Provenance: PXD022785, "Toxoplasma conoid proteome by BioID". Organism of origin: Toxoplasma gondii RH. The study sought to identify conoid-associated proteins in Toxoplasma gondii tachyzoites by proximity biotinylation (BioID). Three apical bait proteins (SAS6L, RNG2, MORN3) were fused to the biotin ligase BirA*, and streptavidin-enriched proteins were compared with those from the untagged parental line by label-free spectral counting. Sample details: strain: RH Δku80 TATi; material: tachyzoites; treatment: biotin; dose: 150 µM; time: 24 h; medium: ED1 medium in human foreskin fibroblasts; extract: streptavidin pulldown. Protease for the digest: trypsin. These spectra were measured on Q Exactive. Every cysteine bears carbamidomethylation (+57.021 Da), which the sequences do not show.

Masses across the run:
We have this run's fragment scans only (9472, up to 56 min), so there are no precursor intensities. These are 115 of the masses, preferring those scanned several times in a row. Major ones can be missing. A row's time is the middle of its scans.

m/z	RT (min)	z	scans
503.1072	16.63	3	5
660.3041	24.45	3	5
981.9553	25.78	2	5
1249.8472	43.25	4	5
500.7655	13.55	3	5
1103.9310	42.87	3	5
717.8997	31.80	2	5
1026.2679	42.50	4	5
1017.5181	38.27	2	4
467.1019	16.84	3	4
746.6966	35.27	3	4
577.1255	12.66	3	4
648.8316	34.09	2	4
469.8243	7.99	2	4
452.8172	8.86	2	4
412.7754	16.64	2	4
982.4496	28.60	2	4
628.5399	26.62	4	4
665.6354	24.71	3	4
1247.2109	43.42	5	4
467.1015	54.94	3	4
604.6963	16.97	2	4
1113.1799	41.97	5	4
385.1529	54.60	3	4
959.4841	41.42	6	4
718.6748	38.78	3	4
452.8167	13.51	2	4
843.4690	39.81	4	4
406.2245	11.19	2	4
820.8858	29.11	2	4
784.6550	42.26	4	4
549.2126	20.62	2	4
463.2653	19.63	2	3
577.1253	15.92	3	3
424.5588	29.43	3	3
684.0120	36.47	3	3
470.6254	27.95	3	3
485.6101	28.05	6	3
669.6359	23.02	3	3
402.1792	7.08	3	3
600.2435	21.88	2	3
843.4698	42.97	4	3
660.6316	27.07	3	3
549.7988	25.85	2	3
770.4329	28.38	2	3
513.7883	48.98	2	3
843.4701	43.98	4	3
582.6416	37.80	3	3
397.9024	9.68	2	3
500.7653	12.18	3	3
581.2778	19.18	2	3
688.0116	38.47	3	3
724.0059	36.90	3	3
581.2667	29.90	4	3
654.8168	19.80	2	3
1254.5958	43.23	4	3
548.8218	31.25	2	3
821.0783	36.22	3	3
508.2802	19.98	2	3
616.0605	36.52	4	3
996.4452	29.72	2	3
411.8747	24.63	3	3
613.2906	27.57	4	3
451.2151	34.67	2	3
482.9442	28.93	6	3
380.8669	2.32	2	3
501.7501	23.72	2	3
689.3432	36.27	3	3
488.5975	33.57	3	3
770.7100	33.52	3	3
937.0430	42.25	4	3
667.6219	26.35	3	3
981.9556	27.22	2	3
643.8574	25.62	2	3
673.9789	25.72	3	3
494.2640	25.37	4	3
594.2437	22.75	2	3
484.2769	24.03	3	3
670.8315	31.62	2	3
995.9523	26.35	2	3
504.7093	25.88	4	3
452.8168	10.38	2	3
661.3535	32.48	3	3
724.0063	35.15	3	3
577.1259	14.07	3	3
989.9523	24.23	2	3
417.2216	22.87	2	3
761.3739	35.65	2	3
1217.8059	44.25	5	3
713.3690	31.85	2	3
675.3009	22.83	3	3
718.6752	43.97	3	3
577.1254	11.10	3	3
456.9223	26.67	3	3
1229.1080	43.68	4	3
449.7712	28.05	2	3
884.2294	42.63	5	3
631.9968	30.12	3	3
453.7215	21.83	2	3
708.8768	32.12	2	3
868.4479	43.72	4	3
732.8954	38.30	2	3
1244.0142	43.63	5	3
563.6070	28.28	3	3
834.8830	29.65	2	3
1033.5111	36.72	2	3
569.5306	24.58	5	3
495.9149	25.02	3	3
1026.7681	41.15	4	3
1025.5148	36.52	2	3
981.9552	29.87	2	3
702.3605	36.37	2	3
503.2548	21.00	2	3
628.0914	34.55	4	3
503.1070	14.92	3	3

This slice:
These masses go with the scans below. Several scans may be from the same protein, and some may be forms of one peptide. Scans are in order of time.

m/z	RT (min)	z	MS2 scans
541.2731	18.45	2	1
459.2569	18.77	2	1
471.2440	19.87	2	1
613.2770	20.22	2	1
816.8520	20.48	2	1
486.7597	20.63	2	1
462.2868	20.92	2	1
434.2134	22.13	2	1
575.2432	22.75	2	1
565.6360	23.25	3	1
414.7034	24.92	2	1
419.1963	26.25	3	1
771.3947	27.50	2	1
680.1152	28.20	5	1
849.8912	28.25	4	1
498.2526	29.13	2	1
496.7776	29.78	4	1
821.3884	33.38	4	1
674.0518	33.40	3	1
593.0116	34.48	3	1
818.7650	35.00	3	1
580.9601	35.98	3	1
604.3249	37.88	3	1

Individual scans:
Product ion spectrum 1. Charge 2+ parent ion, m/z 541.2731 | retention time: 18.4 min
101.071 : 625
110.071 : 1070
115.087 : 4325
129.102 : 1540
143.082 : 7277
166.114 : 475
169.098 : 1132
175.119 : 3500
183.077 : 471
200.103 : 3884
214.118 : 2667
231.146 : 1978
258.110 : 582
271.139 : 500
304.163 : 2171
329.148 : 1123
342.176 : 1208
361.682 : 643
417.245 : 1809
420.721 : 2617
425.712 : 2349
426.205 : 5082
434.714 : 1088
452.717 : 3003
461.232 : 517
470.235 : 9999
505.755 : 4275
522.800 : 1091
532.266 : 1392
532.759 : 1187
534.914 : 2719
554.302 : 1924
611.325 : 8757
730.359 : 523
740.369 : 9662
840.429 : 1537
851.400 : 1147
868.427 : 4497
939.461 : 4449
Labelled peaks: y1 = 175.119, y2 = 304.163, y3 = 417.245, y4 = 554.302, y5 = 611.325, y6 = 740.369, y7 = 868.427, y7(2+) = 434.714, y8 = 939.461, y8(2+) = 470.235, y9(2+) = 505.755, b2 = 143.082, b3 = 214.118, b4 = 342.176, y6-18(2+) = 361.682, y7-17 = 851.400, y7-18(2+) = 425.712, y7-17(2+) = 426.205, y8-18(2+) = 461.232, a2 = 115.087, p-18(2+) = 532.266, p-17(2+) = 532.759, int(AQ) = 200.103, int(QE) = 258.110, int(AAQ) = 271.139, int(AQE) = 329.148, immonium Q = 101.071, immonium H = 110.071
Putative IDs:
  AAAQEGHLER (99%)

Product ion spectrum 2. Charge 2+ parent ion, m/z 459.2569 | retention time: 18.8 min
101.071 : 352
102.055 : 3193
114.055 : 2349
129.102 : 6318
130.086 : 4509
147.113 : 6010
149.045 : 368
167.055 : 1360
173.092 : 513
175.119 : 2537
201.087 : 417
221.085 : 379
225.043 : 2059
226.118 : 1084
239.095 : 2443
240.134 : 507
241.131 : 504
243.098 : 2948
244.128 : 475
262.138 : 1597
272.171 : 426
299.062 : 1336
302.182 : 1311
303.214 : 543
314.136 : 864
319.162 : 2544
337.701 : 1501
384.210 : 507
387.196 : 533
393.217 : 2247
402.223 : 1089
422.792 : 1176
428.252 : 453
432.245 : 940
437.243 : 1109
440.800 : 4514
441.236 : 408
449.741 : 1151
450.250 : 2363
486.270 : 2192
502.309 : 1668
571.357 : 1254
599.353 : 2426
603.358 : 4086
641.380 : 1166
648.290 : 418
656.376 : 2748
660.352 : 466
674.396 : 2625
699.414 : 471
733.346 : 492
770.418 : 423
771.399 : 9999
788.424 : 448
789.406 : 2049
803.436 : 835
Labelled peaks: y1 = 147.113, y2 = 262.138, y3 = 319.162, y4 = 432.245, y6 = 660.352, b3 = 387.196, b4 = 486.270, b5 = 599.353, b6 = 656.376, b7 = 771.399, y1-18 = 129.102, y1-17 = 130.086, y2-18 = 244.128, b2-17 = 241.131, a5 = 571.357, p-18(2+) = 450.250, immonium E = 102.055
Putative IDs:
  TREVLGDK (99%)

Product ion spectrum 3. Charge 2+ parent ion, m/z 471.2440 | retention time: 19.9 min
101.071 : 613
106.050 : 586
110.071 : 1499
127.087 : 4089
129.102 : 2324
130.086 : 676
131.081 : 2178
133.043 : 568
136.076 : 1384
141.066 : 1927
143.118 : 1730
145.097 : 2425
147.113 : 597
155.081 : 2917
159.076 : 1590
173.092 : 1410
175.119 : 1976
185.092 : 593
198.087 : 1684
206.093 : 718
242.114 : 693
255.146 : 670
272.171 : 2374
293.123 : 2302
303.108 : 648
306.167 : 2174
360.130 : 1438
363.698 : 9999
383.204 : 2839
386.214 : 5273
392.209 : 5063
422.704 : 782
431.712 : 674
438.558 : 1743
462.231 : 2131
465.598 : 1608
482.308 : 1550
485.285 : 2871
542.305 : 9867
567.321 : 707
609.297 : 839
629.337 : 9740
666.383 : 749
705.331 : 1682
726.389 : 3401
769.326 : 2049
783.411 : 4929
Labelled peaks: y1 = 175.119, y2 = 272.171, y3 = 386.214, y4 = 485.285, y5 = 542.305, y6 = 629.337, y7 = 726.389, y7(2+) = 363.698, y8 = 783.411, y8(2+) = 392.209, b2 = 159.076, y2-17 = 255.146, y6-18(2+) = 306.167, y8-18(2+) = 383.204, b2-18 = 141.066, b3-18 = 198.087, a2 = 131.081, int(GP-28) = 127.087, int(GP) = 155.081, int(PS) = 185.092, int(GPS) = 242.114
Putative IDs:
  GTGPSGVNPR (99%)

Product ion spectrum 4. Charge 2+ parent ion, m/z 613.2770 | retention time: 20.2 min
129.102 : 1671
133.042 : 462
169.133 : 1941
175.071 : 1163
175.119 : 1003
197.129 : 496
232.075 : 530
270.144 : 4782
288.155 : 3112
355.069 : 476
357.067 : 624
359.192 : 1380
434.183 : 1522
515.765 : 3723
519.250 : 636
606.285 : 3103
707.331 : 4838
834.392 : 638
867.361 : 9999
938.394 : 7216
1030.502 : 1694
Labelled peaks: y1 = 175.119, y4 = 519.250, y5 = 606.285, y6 = 707.331, y7 = 867.361, y7(2+) = 434.183, y8 = 938.394, b2 = 175.071, b3 = 288.155, b4 = 359.192, b3-18 = 270.144, int(AC) = 232.075, immonium C(cam) = 133.042
Putative IDs:
  SSLACTSSQER (99%)

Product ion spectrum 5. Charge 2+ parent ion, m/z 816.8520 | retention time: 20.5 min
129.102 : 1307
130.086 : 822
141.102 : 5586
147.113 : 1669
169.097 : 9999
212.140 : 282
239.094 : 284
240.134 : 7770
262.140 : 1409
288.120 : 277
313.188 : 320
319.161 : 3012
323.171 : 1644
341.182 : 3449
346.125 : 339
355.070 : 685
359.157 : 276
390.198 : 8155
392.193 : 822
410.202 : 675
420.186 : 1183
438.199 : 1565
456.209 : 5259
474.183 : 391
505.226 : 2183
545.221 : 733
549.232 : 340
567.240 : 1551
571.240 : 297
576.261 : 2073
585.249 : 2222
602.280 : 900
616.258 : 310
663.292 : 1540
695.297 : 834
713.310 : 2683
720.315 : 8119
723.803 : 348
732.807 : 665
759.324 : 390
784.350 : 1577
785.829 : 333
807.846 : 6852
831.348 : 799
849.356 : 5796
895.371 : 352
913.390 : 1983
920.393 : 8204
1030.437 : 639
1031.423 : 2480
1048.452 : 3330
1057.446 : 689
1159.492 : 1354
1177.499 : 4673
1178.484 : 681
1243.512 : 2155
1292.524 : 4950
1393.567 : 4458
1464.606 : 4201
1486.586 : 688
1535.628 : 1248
Labelled peaks: y1 = 147.113, y2 = 262.140, y3 = 319.161, y4 = 390.198, y5 = 505.226, y6 = 576.261, y7 = 663.292, y8 = 720.315, y9 = 849.356, y10 = 920.393, y11 = 1048.452, y12 = 1177.499, y13 = 1292.524, y14 = 1393.567, y15 = 1464.606, y15(2+) = 732.807, b2 = 169.097, b3 = 240.134, b4 = 341.182, b5 = 456.209, b6 = 585.249, b7 = 713.310, b8 = 784.350, b9 = 913.390, b11 = 1057.446, b13 = 1243.512, b16 = 1486.586, y1-18 = 129.102, y1-17 = 130.086, y9-18 = 831.348, y11-18 = 1030.437, y11-17 = 1031.423, y12-18 = 1159.492, y15-18(2+) = 723.803, y16-18(2+) = 759.324, b4-18 = 323.171, b5-18 = 438.199, b6-18 = 567.240, b7-18 = 695.297, b9-18 = 895.371, a2 = 141.102, a3 = 212.140, a4 = 313.188, p-18(2+) = 807.846, int(ATD) = 288.120, int(TDE) = 346.125, int(AATD) = 359.157, int(TDEQ) = 474.183
Putative IDs:
  PAATDEQAEGSADAGDK (99%)

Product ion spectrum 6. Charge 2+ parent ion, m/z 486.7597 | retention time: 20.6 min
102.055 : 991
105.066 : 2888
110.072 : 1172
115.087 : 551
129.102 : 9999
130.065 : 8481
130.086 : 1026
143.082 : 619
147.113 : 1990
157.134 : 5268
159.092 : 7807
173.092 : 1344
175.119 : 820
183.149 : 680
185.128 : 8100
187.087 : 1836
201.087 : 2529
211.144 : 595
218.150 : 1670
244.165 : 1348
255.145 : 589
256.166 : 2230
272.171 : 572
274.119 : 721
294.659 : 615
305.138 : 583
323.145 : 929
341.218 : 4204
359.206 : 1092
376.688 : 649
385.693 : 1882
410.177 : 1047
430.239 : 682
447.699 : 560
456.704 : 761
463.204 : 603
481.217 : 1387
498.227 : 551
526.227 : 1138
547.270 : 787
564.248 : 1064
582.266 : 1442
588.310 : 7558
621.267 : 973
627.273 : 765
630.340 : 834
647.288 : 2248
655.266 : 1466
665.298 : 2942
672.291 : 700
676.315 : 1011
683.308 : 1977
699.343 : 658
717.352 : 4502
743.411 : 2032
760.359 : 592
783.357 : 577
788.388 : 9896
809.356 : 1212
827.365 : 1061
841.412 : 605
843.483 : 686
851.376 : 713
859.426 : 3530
Labelled peaks: y1 = 175.119, y2 = 272.171, y3 = 359.206, y4 = 430.239, y6 = 588.310, y6(2+) = 294.659, y7 = 717.352, y8 = 788.388, y9 = 859.426, b2 = 185.128, b3 = 256.166, y2-17 = 255.145, y7-18 = 699.343, y8-18(2+) = 385.693, y9-18 = 841.412, a2 = 157.134, immonium E = 102.055
Putative IDs:
  LAAETGASPR (99%)

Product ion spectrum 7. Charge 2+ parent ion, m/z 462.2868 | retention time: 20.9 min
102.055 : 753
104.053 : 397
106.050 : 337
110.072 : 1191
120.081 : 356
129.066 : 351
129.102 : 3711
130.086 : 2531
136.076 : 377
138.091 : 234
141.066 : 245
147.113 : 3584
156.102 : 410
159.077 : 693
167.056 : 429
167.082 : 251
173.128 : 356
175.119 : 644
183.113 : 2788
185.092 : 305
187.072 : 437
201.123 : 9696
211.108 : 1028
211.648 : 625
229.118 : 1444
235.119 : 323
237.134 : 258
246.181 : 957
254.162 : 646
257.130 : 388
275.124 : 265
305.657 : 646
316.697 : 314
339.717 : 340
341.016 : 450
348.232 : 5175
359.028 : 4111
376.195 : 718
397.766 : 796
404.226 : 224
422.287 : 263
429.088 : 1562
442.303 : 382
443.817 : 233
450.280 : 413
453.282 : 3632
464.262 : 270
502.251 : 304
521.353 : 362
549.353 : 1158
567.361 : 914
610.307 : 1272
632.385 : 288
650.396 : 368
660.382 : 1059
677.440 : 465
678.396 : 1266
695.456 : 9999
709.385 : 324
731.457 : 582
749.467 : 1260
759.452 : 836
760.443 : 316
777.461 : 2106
Labelled peaks: y1 = 147.113, y2 = 246.181, y4 = 442.303, y6 = 695.456, y6(2+) = 348.232, y7(2+) = 397.766, b2 = 229.118, b6 = 678.396, b7 = 777.461, y1-18 = 129.102, y1-17 = 130.086, y6-17(2+) = 339.717, b2-18 = 211.108, b4-18 = 464.262, b6-18 = 660.382, b7-18 = 759.452, a1 = 102.055, a2 = 201.123, a6 = 650.396, a7 = 749.467, p-18(2+) = 453.282, int(PR) = 254.162, int(VPRP) = 450.280, int(PRPVV) = 549.353
Putative IDs:
  EVPRPVVK (95%)

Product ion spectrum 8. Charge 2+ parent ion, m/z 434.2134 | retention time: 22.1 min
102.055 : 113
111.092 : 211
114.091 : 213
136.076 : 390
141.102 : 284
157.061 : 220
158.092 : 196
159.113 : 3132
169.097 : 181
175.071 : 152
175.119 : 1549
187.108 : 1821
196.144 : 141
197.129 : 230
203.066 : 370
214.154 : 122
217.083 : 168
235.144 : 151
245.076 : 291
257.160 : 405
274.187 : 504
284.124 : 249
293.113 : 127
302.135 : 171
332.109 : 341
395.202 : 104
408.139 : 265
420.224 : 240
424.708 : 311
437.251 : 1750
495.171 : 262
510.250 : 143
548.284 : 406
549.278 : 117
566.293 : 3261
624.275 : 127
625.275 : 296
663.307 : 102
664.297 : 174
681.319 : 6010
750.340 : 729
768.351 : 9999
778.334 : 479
Labelled peaks: y1 = 175.119, y2 = 274.187, y3 = 437.251, y4 = 566.293, y5 = 681.319, y6 = 768.351, b2 = 187.108, b3 = 302.135, y1-17 = 158.092, y2-17 = 257.160, y3-17 = 420.224, y4-18 = 548.284, y5-18 = 663.307, y5-17 = 664.297, y6-18 = 750.340, b2-18 = 169.097, b3-18 = 284.124, a2 = 159.113, int(SD-28) = 175.071, int(SD) = 203.066, int(DE-28) = 217.083, int(DE) = 245.076, int(EY) = 293.113, int(SDE) = 332.109, int(DEY) = 408.139, int(SDEY) = 495.171, immonium E = 102.055, immonium Y = 136.076
Putative IDs:
  VSDEYVR (99%)

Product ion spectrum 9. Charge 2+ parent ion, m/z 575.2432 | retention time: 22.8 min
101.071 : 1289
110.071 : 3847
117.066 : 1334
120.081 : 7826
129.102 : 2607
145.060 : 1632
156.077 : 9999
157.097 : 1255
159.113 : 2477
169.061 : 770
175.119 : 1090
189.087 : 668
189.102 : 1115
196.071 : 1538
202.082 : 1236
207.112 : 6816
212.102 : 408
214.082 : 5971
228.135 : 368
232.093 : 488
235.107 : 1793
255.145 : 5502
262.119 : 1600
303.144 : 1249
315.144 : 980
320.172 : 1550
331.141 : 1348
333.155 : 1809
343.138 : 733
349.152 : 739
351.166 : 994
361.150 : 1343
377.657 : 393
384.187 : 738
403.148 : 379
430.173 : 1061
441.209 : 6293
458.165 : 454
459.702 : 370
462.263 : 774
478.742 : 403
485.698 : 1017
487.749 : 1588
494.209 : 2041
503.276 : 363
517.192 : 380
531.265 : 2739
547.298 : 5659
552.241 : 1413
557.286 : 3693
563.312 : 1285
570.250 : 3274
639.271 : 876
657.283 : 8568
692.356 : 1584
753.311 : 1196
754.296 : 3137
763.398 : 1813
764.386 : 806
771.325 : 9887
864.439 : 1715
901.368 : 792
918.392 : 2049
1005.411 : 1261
Labelled peaks: y1 = 156.077, y2 = 255.145, y3 = 384.187, y4 = 441.209, y5 = 570.250, y6 = 657.283, y7 = 771.325, y8 = 918.392, y8(2+) = 459.702, b2 = 145.060, b3 = 232.093, y5-18 = 552.241, y6-18 = 639.271, y7-18 = 753.311, y7-17 = 754.296, y7-17(2+) = 377.657, y8-17 = 901.368, y9-18(2+) = 494.209, b3-18 = 214.082, b4-18 = 361.150, a2 = 117.066, int(NS) = 202.082, int(SF-28) = 207.112, int(SF) = 235.107, int(FN) = 262.119, int(SFN-18) = 331.141, int(SFN) = 349.152, int(SEGE) = 403.148, immonium H = 110.071, immonium F = 120.081
Putative IDs:
  GSSFNSEGEVH (99%)

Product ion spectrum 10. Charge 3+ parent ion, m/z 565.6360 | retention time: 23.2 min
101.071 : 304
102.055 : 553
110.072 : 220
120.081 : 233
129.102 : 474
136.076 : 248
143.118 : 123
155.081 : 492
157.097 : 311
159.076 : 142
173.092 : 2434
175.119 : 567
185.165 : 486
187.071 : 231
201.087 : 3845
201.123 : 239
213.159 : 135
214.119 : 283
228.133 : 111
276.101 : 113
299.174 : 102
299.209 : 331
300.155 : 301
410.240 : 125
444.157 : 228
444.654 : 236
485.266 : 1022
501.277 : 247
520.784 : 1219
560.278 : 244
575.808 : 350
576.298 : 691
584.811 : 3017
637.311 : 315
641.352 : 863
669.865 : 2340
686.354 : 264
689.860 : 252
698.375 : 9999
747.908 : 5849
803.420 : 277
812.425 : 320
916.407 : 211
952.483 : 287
Labelled peaks: y1 = 175.119, y4 = 501.277, y8(2+) = 485.266, y9(2+) = 520.784, y10(2+) = 584.811, y11(2+) = 641.352, y12(2+) = 669.865, y13(2+) = 698.375, y14(2+) = 747.908, y15(2+) = 812.425, b2 = 201.087, b3 = 300.155, y10-18(2+) = 575.808, y10-17(2+) = 576.298, y13-17(2+) = 689.860, y15-18(2+) = 803.420, a2 = 173.092, int(VG-28) = 129.102, int(VG) = 157.097, int(VGG) = 214.119, int(GGI) = 228.133, int(GIQ) = 299.174, int(IQAP) = 410.240, immonium Q = 101.071, immonium E = 102.055
Putative IDs:
  AEVGGIQAPSQRPTQR (99%)

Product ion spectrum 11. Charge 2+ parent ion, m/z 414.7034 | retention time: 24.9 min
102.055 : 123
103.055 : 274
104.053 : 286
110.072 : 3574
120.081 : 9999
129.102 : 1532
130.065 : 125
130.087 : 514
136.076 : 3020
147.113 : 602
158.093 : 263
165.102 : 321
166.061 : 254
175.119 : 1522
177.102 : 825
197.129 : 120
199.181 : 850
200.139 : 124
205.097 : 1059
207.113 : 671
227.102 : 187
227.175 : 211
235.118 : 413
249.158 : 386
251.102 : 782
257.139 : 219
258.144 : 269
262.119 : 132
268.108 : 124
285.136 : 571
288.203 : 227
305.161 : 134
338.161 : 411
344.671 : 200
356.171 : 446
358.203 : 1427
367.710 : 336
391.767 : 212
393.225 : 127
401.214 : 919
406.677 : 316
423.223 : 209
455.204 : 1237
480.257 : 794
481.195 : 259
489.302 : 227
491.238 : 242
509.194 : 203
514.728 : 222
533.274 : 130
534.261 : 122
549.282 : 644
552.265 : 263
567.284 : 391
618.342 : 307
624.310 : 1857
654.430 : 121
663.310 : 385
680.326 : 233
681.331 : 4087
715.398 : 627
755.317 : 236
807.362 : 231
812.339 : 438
Labelled peaks: y1 = 175.119, y3 = 393.225, y4 = 480.257, y5 = 567.284, y6 = 624.310, y7 = 681.331, b2 = 205.097, b3 = 262.119, y1-17 = 158.093, y2-17 = 305.161, y5-18 = 549.282, a2 = 177.102, immonium F = 120.081
Putative IDs:
  FGGSSAFR (99%)

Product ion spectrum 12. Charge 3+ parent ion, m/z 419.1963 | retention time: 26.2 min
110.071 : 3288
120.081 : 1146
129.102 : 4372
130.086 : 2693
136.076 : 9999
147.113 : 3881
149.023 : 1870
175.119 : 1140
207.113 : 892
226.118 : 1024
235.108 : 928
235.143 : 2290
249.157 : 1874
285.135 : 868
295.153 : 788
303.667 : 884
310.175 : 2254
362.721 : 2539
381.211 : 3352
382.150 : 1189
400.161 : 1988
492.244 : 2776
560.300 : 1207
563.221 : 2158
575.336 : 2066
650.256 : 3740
Labelled peaks: y1 = 147.113, y2 = 310.175, y3 = 381.211, y5(2+) = 303.667, b3 = 400.161, b4 = 563.221, b5 = 650.256, y1-18 = 129.102, y1-17 = 130.086, y4-17 = 492.244, y5-17(2+) = 295.153, b3-18 = 382.150, a2 = 235.108, int(PQ) = 226.118, int(FH) = 285.135, immonium H = 110.071, immonium F = 120.081, immonium Y = 136.076
Putative IDs:
  DFHYSPQAYK (99%)

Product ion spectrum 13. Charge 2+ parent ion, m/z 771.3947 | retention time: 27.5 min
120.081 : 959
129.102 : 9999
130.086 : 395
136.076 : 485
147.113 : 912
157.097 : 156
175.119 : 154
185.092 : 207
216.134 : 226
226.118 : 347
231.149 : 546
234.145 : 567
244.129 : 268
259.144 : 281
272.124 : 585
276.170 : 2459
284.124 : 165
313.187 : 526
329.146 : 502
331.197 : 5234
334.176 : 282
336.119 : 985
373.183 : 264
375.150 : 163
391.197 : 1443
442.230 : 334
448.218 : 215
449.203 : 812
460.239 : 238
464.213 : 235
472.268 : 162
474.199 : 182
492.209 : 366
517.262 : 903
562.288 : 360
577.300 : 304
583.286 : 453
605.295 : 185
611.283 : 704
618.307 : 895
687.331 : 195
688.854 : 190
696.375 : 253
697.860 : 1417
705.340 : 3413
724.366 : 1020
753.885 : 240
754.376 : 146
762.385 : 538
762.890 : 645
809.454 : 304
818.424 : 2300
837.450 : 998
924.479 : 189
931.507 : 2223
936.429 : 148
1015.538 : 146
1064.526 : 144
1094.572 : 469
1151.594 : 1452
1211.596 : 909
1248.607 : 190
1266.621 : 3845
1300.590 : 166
Labelled peaks: y1 = 147.113, y2 = 234.145, y3 = 331.197, y4 = 460.239, y5 = 517.262, y6 = 618.307, y7 = 705.340, y8 = 818.424, y9 = 931.507, y10 = 1094.572, y11 = 1151.594, y12 = 1266.621, y13(2+) = 697.860, b2 = 276.170, b3 = 391.197, b4 = 448.218, b5 = 611.283, b6 = 724.366, b7 = 837.450, b8 = 924.479, b11 = 1211.596, y1-18 = 129.102, y1-17 = 130.086, y2-18 = 216.134, y3-18 = 313.187, y4-18 = 442.230, y7-18 = 687.331, y12-18 = 1248.607, y13-18(2+) = 688.854, b2-17 = 259.144, b3-18 = 373.183, a5 = 583.286, a6 = 696.375, a7 = 809.454, p-18(2+) = 762.385, int(PS-28) = 157.097, int(PS) = 185.092, int(KD) = 244.129, int(GEP) = 284.124, int(GYL) = 334.176, int(DGY) = 336.119, int(STGE) = 375.150, int(DGYL) = 449.203, int(KDGY) = 464.213, immonium F = 120.081, immonium Y = 136.076, p-18(2+) iso1 = 762.890
Putative IDs:
  FKDGYLISTGEPSK (99%)

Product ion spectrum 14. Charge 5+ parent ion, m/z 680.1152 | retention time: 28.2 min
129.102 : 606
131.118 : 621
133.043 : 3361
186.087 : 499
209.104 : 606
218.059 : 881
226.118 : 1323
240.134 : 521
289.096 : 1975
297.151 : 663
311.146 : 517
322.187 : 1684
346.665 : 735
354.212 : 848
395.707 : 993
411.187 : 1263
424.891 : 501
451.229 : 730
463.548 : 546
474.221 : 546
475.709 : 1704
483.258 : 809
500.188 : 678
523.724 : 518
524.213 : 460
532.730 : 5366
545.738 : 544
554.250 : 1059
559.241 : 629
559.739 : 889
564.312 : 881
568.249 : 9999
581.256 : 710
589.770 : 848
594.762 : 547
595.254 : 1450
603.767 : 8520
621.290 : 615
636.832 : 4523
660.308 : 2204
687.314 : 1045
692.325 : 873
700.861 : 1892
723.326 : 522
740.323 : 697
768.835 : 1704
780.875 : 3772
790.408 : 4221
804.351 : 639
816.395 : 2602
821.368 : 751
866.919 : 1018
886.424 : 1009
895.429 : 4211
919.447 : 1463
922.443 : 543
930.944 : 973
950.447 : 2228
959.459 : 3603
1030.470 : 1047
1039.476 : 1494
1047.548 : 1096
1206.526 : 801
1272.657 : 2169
Labelled peaks: y2 = 322.187, y3 = 451.229, y3(2+) = 226.118, y4 = 564.312, y6 = 790.408, y6(2+) = 395.707, y7 = 919.447, y8 = 1047.548, y10 = 1272.657, y10(2+) = 636.832, y10(3+) = 424.891, y12(2+) = 700.861, y13(2+) = 780.875, y14(2+) = 816.395, y15(2+) = 866.919, y16(2+) = 895.429, y17(2+) = 930.944, y18(2+) = 959.459, y19(2+) = 1039.476, b2 = 209.104, b4 = 474.221, b5 = 621.290, b5(2+) = 311.146, b6 = 692.325, b6(2+) = 346.665, b7 = 821.368, b7(2+) = 411.187, b8(2+) = 475.709, b9(2+) = 532.730, b10(2+) = 568.249, b11 = 1206.526, b11(2+) = 603.767, b12(2+) = 660.308, b13(2+) = 740.323, b14(2+) = 768.835, b15(2+) = 804.351, y16-18(2+) = 886.424, y17-17(2+) = 922.443, y18-18(2+) = 950.447, y19-18(2+) = 1030.470, b9-18(2+) = 523.724, b9-17(2+) = 524.213, b10-18(2+) = 559.241, b10-17(2+) = 559.739, b11-18(2+) = 594.762, b11-17(2+) = 595.254, int(NA) = 186.087, int(CG) = 218.059, int(CGA) = 289.096, int(PQK) = 354.212, int(PQKE) = 483.258, immonium C(cam) = 133.043
Putative IDs:
  AHHQFAEENAALCGAGTACGAPQKEPEIEFR (99%)

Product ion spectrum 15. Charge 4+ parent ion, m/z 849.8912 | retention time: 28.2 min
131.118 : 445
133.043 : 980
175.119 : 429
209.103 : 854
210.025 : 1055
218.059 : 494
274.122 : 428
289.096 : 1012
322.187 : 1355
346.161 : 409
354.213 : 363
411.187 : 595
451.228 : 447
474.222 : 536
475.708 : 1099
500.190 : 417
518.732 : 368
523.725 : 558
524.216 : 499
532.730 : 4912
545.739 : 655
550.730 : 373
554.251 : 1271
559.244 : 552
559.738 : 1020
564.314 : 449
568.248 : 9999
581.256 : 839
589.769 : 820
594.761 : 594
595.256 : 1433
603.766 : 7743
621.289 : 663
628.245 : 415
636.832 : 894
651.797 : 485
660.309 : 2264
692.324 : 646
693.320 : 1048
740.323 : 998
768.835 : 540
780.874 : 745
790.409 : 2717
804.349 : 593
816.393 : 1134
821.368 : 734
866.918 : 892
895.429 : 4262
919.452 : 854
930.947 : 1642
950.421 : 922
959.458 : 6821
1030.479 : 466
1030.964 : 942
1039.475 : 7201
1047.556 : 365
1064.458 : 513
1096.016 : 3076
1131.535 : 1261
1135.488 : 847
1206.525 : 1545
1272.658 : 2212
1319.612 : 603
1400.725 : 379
Same neutral mass as scan 14, in a different charge state and at about the same time. The peaks in common include that scan's y10(2+), y13(2+), y14(2+), y15(2+), y16(2+), y17(2+), y18(2+) and y19(2+).
Labelled peaks: y1 = 175.119, y2 = 322.187, y3 = 451.228, y4 = 564.314, y6 = 790.409, y7 = 919.452, y10 = 1272.658, y10(2+) = 636.832, y12 = 1400.725, y13(2+) = 780.874, y14(2+) = 816.393, y15(2+) = 866.918, y16(2+) = 895.429, y17(2+) = 930.947, y18(2+) = 959.458, y19(2+) = 1039.475, y19(3+) = 693.320, y20(2+) = 1096.016, y21(2+) = 1131.535, b2 = 209.103, b3 = 346.161, b4 = 474.222, b5 = 621.289, b6 = 692.324, b7 = 821.368, b7(2+) = 411.187, b8(2+) = 475.708, b9 = 1064.458, b9(2+) = 532.730, b10 = 1135.488, b10(2+) = 568.248, b11 = 1206.525, b11(2+) = 603.766, b12 = 1319.612, b12(2+) = 660.309, b13(2+) = 740.323, b14(2+) = 768.835, b15(2+) = 804.349, y19-17(2+) = 1030.964, b9-18(2+) = 523.725, b9-17(2+) = 524.216, b10-18(2+) = 559.244, b10-17(2+) = 559.738, b11-18(2+) = 594.761, b11-17(2+) = 595.256, b12-17(2+) = 651.797, int(CG) = 218.059, int(LC) = 274.122, int(CGA) = 289.096, int(PQK) = 354.213, immonium C(cam) = 133.043
Putative IDs:
  AHHQFAEENAALCGAGTACGAPQKEPEIEFR (99%)

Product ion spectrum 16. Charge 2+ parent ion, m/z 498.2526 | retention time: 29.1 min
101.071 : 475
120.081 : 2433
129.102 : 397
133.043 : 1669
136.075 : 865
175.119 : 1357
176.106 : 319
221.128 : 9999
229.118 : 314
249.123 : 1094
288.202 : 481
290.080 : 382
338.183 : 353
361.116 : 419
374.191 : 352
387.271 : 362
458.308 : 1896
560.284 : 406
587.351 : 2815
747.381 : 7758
Labelled peaks: y1 = 175.119, y2 = 288.202, y3 = 387.271, y4 = 458.308, y5 = 587.351, y6 = 747.381, y6(2+) = 374.191, b2 = 249.123, a2 = 221.128, int(CE) = 290.080, int(CEA) = 361.116, immonium F = 120.081, immonium C(cam) = 133.043
Putative IDs:
  TFCEAVLR (99%)

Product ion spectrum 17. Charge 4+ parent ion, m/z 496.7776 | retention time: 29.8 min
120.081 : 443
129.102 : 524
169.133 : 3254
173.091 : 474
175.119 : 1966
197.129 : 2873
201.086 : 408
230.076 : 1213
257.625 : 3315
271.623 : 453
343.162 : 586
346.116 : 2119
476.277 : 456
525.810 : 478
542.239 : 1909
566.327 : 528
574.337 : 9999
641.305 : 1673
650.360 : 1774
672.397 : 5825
Labelled peaks: y1 = 175.119, y7(2+) = 476.277, y8(2+) = 525.810, y9(2+) = 574.337, y11(2+) = 672.397, b3 = 346.116, b5 = 542.239, b6 = 641.305, int(PV-28) = 169.133, int(PV) = 197.129
Putative IDs:
  CGQPVVPVPVIQEIHRR (90%)

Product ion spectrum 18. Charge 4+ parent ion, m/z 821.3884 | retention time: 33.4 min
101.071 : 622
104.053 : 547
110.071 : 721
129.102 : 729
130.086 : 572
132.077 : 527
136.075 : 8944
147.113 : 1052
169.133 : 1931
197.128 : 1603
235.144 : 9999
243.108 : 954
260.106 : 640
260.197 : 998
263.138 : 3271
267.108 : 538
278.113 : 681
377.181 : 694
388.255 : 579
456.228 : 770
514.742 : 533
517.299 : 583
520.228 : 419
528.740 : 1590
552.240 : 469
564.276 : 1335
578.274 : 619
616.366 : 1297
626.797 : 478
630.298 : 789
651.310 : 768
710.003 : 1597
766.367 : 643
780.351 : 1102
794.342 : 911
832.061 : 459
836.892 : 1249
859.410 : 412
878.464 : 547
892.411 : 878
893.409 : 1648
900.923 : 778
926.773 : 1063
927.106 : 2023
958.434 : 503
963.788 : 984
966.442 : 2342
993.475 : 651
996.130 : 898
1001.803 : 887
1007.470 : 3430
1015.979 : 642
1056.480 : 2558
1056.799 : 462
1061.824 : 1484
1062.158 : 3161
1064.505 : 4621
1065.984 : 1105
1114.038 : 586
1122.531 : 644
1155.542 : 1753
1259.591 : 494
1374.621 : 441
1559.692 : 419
Labelled peaks: y1 = 147.113, y2 = 260.197, y3 = 388.255, y4 = 517.299, y5 = 616.366, y7 = 878.464, y9 = 1122.531, y10 = 1259.591, y10(2+) = 630.298, y11 = 1374.621, y13 = 1559.692, y13(2+) = 780.351, y14(2+) = 836.892, y15(2+) = 900.923, y16(2+) = 966.442, y17(2+) = 1015.979, y18(2+) = 1064.505, y18(3+) = 710.003, y19(2+) = 1114.038, y24(3+) = 926.773, y26(3+) = 1007.470, y27(3+) = 1061.824, b2 = 263.138, b3 = 377.181, b9 = 1056.480, b9(2+) = 528.740, b10 = 1155.542, b10(2+) = 578.274, b11(2+) = 626.797, y1-18 = 129.102, y1-17 = 130.086, y15-17(2+) = 892.411, b9-17(2+) = 520.228, a2 = 235.144, int(VP-28) = 169.133, int(VP) = 197.128, int(NQ) = 243.108, int(MQ) = 260.106, int(EH) = 267.108, int(YN) = 278.113, int(PVMQ) = 456.228, immonium Q = 101.071, immonium M = 104.053, immonium H = 110.071, immonium Y = 136.075, y24(3+) iso1 = 927.106, y27(3+) iso1 = 1062.158
Putative IDs:
  VYNQGVEHEVPVMQINADHEDFDVEQIK (99%)

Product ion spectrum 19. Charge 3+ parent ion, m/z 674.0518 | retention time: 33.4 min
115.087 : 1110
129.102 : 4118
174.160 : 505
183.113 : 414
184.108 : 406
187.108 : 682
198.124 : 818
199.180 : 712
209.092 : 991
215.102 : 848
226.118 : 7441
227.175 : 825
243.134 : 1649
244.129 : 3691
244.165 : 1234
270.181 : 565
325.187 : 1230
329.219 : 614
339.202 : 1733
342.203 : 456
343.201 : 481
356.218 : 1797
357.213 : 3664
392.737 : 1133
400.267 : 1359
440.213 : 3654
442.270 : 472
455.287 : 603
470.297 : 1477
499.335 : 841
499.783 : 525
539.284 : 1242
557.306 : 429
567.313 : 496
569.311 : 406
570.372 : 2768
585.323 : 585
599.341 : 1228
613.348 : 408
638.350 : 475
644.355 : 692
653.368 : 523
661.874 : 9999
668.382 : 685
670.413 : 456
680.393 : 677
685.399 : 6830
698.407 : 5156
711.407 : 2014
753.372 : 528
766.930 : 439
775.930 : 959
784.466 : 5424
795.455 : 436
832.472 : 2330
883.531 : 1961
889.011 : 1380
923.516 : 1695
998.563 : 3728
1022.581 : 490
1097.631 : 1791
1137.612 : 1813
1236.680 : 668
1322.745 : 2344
Labelled peaks: y2 = 244.165, y3 = 400.267, y4 = 499.335, y5 = 570.372, y6 = 685.399, y6(2+) = 343.201, y7 = 784.466, y7(2+) = 392.737, y8 = 883.531, y8(2+) = 442.270, y9 = 998.563, y9(2+) = 499.783, y10 = 1097.631, y11(2+) = 613.348, y12 = 1322.745, y12(2+) = 661.874, y13(2+) = 711.407, y14(2+) = 775.930, y15(2+) = 832.472, b2 = 244.129, b3 = 357.213, b4 = 470.297, b5 = 599.341, b6 = 698.407, b7 = 795.455, b8 = 923.516, b9 = 1022.581, b10 = 1137.612, b10(2+) = 569.311, b11 = 1236.680, b12(2+) = 668.382, y1-18 = 129.102, y14-18(2+) = 766.930, b2-18 = 226.118, b3-18 = 339.202, b6-18 = 680.393, a3 = 329.219, a6 = 670.413, int(VD-28) = 187.108, int(II-28) = 199.180, int(VD) = 215.102, int(II) = 227.175, int(IE) = 243.134, int(VPQ) = 325.187, int(IEV) = 342.203, int(IIE) = 356.218, int(PQVD) = 440.213, int(IIEV) = 455.287, int(PQVDV) = 539.284, int(PQVDVV) = 638.350
Putative IDs:
  DKIIEVPQVDVVDAVRPK (99%)

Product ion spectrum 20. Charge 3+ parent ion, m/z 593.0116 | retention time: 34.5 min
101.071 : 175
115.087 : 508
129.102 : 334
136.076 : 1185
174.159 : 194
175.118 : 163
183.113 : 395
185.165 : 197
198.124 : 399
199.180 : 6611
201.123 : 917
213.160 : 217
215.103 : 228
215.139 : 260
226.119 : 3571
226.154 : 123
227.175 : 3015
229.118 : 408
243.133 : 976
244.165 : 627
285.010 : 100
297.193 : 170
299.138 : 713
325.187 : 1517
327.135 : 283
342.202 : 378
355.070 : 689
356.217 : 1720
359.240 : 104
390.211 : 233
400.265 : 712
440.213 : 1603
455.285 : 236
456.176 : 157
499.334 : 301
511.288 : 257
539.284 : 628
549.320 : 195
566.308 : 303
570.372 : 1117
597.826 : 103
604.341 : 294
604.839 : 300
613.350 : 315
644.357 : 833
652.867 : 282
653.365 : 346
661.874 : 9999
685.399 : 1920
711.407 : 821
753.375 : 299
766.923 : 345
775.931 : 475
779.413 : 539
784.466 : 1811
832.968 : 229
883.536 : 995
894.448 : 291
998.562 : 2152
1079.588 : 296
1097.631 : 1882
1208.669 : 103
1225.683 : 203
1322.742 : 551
Relative to scan 19, this peptide measures about 243.12 Da lighter. Recurring here: scan 19's y8, y9, y10, y11(2+), y12, y12(2+), y13(2+) and y14(2+). Moved by the same mass: scan 19's b4 to 227.175 (b2 here), b5 to 356.217 (b3 here), b6 to 455.285 (b4 here).
Labelled peaks: y2 = 244.165, y3 = 400.265, y4 = 499.334, y5 = 570.372, y6 = 685.399, y7 = 784.466, y8 = 883.536, y9 = 998.562, y10 = 1097.631, y10(2+) = 549.320, y11 = 1225.683, y11(2+) = 613.350, y12 = 1322.742, y12(2+) = 661.874, y13(2+) = 711.407, y14(2+) = 775.931, b2 = 227.175, b3 = 356.217, b4 = 455.285, y1-18 = 129.102, y2-18 = 226.154, y11-17 = 1208.669, y11-18(2+) = 604.341, y11-17(2+) = 604.839, y12-18(2+) = 652.867, y12-17(2+) = 653.365, y14-18(2+) = 766.923, a2 = 199.180, int(PQ-28) = 198.124, int(EV-28) = 201.123, int(VD) = 215.103, int(IE-28) = 215.139, int(PQ) = 226.119, int(EV) = 229.118, int(IE) = 243.133, int(VPQ) = 325.187, int(IEV) = 342.202, int(PQVD) = 440.213, int(PQVDV) = 539.284, immonium Q = 101.071
Putative IDs:
  IIEVPQVDVVDAVRPK (99%)

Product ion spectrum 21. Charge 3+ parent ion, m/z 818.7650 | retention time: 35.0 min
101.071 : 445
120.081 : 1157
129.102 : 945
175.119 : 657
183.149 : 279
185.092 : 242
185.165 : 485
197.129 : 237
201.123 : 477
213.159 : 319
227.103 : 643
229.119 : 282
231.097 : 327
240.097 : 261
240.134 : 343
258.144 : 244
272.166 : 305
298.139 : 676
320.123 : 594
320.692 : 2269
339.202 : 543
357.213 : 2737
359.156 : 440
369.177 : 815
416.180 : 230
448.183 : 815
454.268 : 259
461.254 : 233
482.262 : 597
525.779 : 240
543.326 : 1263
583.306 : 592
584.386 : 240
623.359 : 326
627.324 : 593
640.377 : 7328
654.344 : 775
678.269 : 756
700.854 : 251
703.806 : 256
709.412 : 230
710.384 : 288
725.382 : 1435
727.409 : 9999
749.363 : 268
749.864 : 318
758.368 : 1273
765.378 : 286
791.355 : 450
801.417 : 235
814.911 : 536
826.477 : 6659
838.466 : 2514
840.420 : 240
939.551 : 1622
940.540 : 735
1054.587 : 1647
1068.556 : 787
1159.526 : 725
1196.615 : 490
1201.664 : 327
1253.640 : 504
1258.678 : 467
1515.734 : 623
Labelled peaks: y1 = 175.119, y5 = 543.326, y5(2+) = 272.166, y6 = 640.377, y6(2+) = 320.692, y7 = 727.409, y8 = 826.477, y10 = 1054.587, y11 = 1201.664, y12 = 1258.678, b2 = 258.144, b3 = 357.213, b4 = 454.268, b5 = 583.306, b6 = 654.344, b7 = 725.382, b8 = 838.466, b10 = 1068.556, b11 = 1196.615, b12 = 1253.640, b12(2+) = 627.324, b13(2+) = 700.854, b14 = 1515.734, b14(2+) = 758.368, b15(2+) = 814.911, y7-17 = 710.384, b2-18 = 240.134, b3-18 = 339.202, b9-18(2+) = 461.254, b10-18(2+) = 525.779, b14-18(2+) = 749.363, int(SP) = 185.092, int(IV-28) = 185.165, int(VP) = 197.129, int(EV-28) = 201.123, int(IV) = 213.159, int(PE) = 227.103, int(EV) = 229.119, int(TE) = 231.097, int(PEA) = 298.139, int(GFD) = 320.123, int(TEQ) = 359.156, int(PEAA) = 369.177, int(TEQG) = 416.180, int(QGFD) = 448.183, int(PEAAI) = 482.262, immonium Q = 101.071, immonium F = 120.081, b14-18(2+) iso1 = 749.864
Putative IDs:
  KEVPEAAITEQGFDIVSPPGTLR (99%)

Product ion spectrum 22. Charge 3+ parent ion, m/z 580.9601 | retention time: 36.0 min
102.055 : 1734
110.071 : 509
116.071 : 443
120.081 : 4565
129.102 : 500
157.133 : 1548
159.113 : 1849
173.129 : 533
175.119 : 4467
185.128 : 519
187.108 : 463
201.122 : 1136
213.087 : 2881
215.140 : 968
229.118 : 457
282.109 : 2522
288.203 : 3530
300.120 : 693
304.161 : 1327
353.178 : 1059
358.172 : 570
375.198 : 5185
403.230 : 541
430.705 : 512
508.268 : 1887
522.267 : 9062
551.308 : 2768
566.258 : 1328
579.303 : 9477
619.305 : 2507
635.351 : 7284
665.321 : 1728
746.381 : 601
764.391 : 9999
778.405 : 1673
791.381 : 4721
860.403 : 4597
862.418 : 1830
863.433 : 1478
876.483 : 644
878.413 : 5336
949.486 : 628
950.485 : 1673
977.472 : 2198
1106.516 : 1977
Labelled peaks: y1 = 175.119, y2 = 304.161, y3 = 375.198, y4 = 522.267, y5 = 635.351, y6 = 764.391, y8 = 950.485, b4 = 508.268, b5 = 579.303, b7 = 791.381, b8 = 878.413, b9 = 977.472, b10 = 1106.516, y3-17 = 358.172, y6-18 = 746.381, b8-18 = 860.403, b8-18(2+) = 430.705, a5 = 551.308, a9 = 949.486, int(SV-28) = 159.113, int(SV) = 187.108, int(VE-28) = 201.122, int(PD) = 213.087, int(VE) = 229.118, int(PDS-18) = 282.109, int(PDS) = 300.120, immonium E = 102.055, immonium F = 120.081
Putative IDs:
  RFGFAPDSVELFAER (99%)

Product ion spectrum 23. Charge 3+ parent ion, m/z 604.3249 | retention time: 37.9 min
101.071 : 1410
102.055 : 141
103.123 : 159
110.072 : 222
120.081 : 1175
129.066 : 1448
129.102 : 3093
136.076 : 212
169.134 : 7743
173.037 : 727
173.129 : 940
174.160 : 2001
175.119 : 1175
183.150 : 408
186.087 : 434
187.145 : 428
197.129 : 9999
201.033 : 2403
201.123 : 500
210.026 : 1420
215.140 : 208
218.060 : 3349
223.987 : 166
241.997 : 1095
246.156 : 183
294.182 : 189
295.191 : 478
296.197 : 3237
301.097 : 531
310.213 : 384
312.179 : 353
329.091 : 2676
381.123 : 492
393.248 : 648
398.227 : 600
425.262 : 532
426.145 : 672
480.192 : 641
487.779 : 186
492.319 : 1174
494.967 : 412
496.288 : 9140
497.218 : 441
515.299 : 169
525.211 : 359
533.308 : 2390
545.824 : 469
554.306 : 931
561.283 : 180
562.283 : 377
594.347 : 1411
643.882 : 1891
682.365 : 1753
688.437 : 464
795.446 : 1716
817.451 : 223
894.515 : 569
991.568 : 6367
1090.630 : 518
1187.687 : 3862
Labelled peaks: y1 = 175.119, y2 = 312.179, y3 = 425.262, y4 = 554.306, y5 = 682.365, y6 = 795.446, y6(2+) = 398.227, y7 = 894.515, y8 = 991.568, y8(2+) = 496.288, y9 = 1090.630, y9(2+) = 545.824, y10 = 1187.687, y10(2+) = 594.347, y11(2+) = 643.882, y13(3+) = 494.967, b2 = 218.060, b3 = 329.091, b4 = 426.145, b5 = 525.211, y8-17(2+) = 487.779, y15-17(2+) = 817.451, a3 = 301.097, a5 = 497.218, int(PV-28) = 169.134, int(PV) = 197.129, int(PVP) = 294.182, int(PVV) = 296.197, int(PVI) = 310.213, int(PVVP) = 393.248, int(PVVPV) = 492.319, immonium Q = 101.071, immonium E = 102.055, immonium H = 110.072
Putative IDs:
  CGQ(-nh3)PVVPVPVIQEIHR (75%)

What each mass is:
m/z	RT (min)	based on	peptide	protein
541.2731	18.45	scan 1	AAAQEGHLER	Alveolin domain containing intermediate filament IMC6 (A0A7J6K807)
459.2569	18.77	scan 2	TREVLGDK	40S ribosomal protein S3 (A0A125YYN8)
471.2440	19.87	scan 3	GTGPSGVNPR	RNA recognition motif-containing protein (B9QIC7)
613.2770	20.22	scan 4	SSLACTSSQER	RNA recognition motif-containing protein (B9QIC7)
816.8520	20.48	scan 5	PAATDEQAEGSADAGDK	Alveolin domain containing intermediate filament IMC6 (A0A7J6K807)
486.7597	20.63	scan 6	LAAETGASPR	RNA recognition motif-containing protein (B9QIC7)
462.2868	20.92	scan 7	EVPRPVVK	Alveolin domain containing intermediate filament IMC6 (A0A7J6K807)
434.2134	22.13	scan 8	VSDEYVR	Alveolin domain containing intermediate filament IMC6 (A0A7J6K807)
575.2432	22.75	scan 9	GSSFNSEGEVH	Alveolin domain containing intermediate filament IMC6 (A0A7J6K807)
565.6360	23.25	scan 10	AEVGGIQAPSQRPTQR	RNA recognition motif-containing protein (B9QIC7)
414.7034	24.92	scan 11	FGGSSAFR	RNA recognition motif-containing protein (B9QIC7)
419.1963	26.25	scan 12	DFHYSPQAYK	V-type proton ATPase subunit C (B6K9L7)
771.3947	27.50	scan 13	FKDGYLISTGEPSK	40S ribosomal protein S3 (A0A125YYN8)
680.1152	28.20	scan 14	AHHQFAEENAALCGAGTACGAPQKEPEIEFR	Alveolin domain containing intermediate filament IMC6 (A0A7J6K807)
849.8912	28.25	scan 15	AHHQFAEENAALCGAGTACGAPQKEPEIEFR	Alveolin domain containing intermediate filament IMC6 (A0A7J6K807)
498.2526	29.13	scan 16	TFCEAVLR	V-type proton ATPase subunit C (B6K9L7)
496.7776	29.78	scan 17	CGQPVVPVPVIQEIHRR	Alveolin domain containing intermediate filament IMC6 (A0A7J6K807)
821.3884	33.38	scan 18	VYNQGVEHEVPVMQINADHEDFDVEQIK	Alveolin domain containing intermediate filament IMC6 (A0A7J6K807)
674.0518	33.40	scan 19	DKIIEVPQVDVVDAVRPK	Alveolin domain containing intermediate filament IMC6 (A0A7J6K807)
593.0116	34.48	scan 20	IIEVPQVDVVDAVRPK	Alveolin domain containing intermediate filament IMC6 (A0A7J6K807)
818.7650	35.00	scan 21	KEVPEAAITEQGFDIVSPPGTLR	Alveolin domain containing intermediate filament IMC6 (A0A7J6K807)
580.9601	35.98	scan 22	RFGFAPDSVELFAER	40S ribosomal protein S3 (A0A125YYN8)
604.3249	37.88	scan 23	CGQ(-nh3)PVVPVPVIQEIHR (uncertain)	Alveolin domain containing intermediate filament IMC6 (A0A7J6K807), if the peptide is right

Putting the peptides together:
- Scans 1, 5, 7, 8, 9, 14, 15, 17, 18, 19, 20 and 21: 11 peptides of Alveolin domain containing intermediate filament IMC6 (TGRH88_023590, A0A7J6K807). These scans cover residues 125-187, 213-220, 317-377, 387-396, 413-429 and 434-444 of its 444 residues. Scan 23 may belong here too.
- Scans 2, 13 and 22: 3 peptides of 40S ribosomal protein S3 (TGVEG_232300, A0A125YYN8). These scans cover residues 77-84, 98-112 and 174-187 of its 255 residues.
- Scans 3, 4, 6, 10 and 11: 5 peptides of RNA recognition motif-containing protein (BN1205_011190, B9QIC7). These scans cover residues 118-127, 508-518, 842-851, 867-874 and 929-944 of its 1216 residues.
- Scans 12 and 16: 2 peptides of V-type proton ATPase subunit C (BN1205_100750, B6K9L7). These scans cover residues 272-281 and 324-331 of its 404 residues.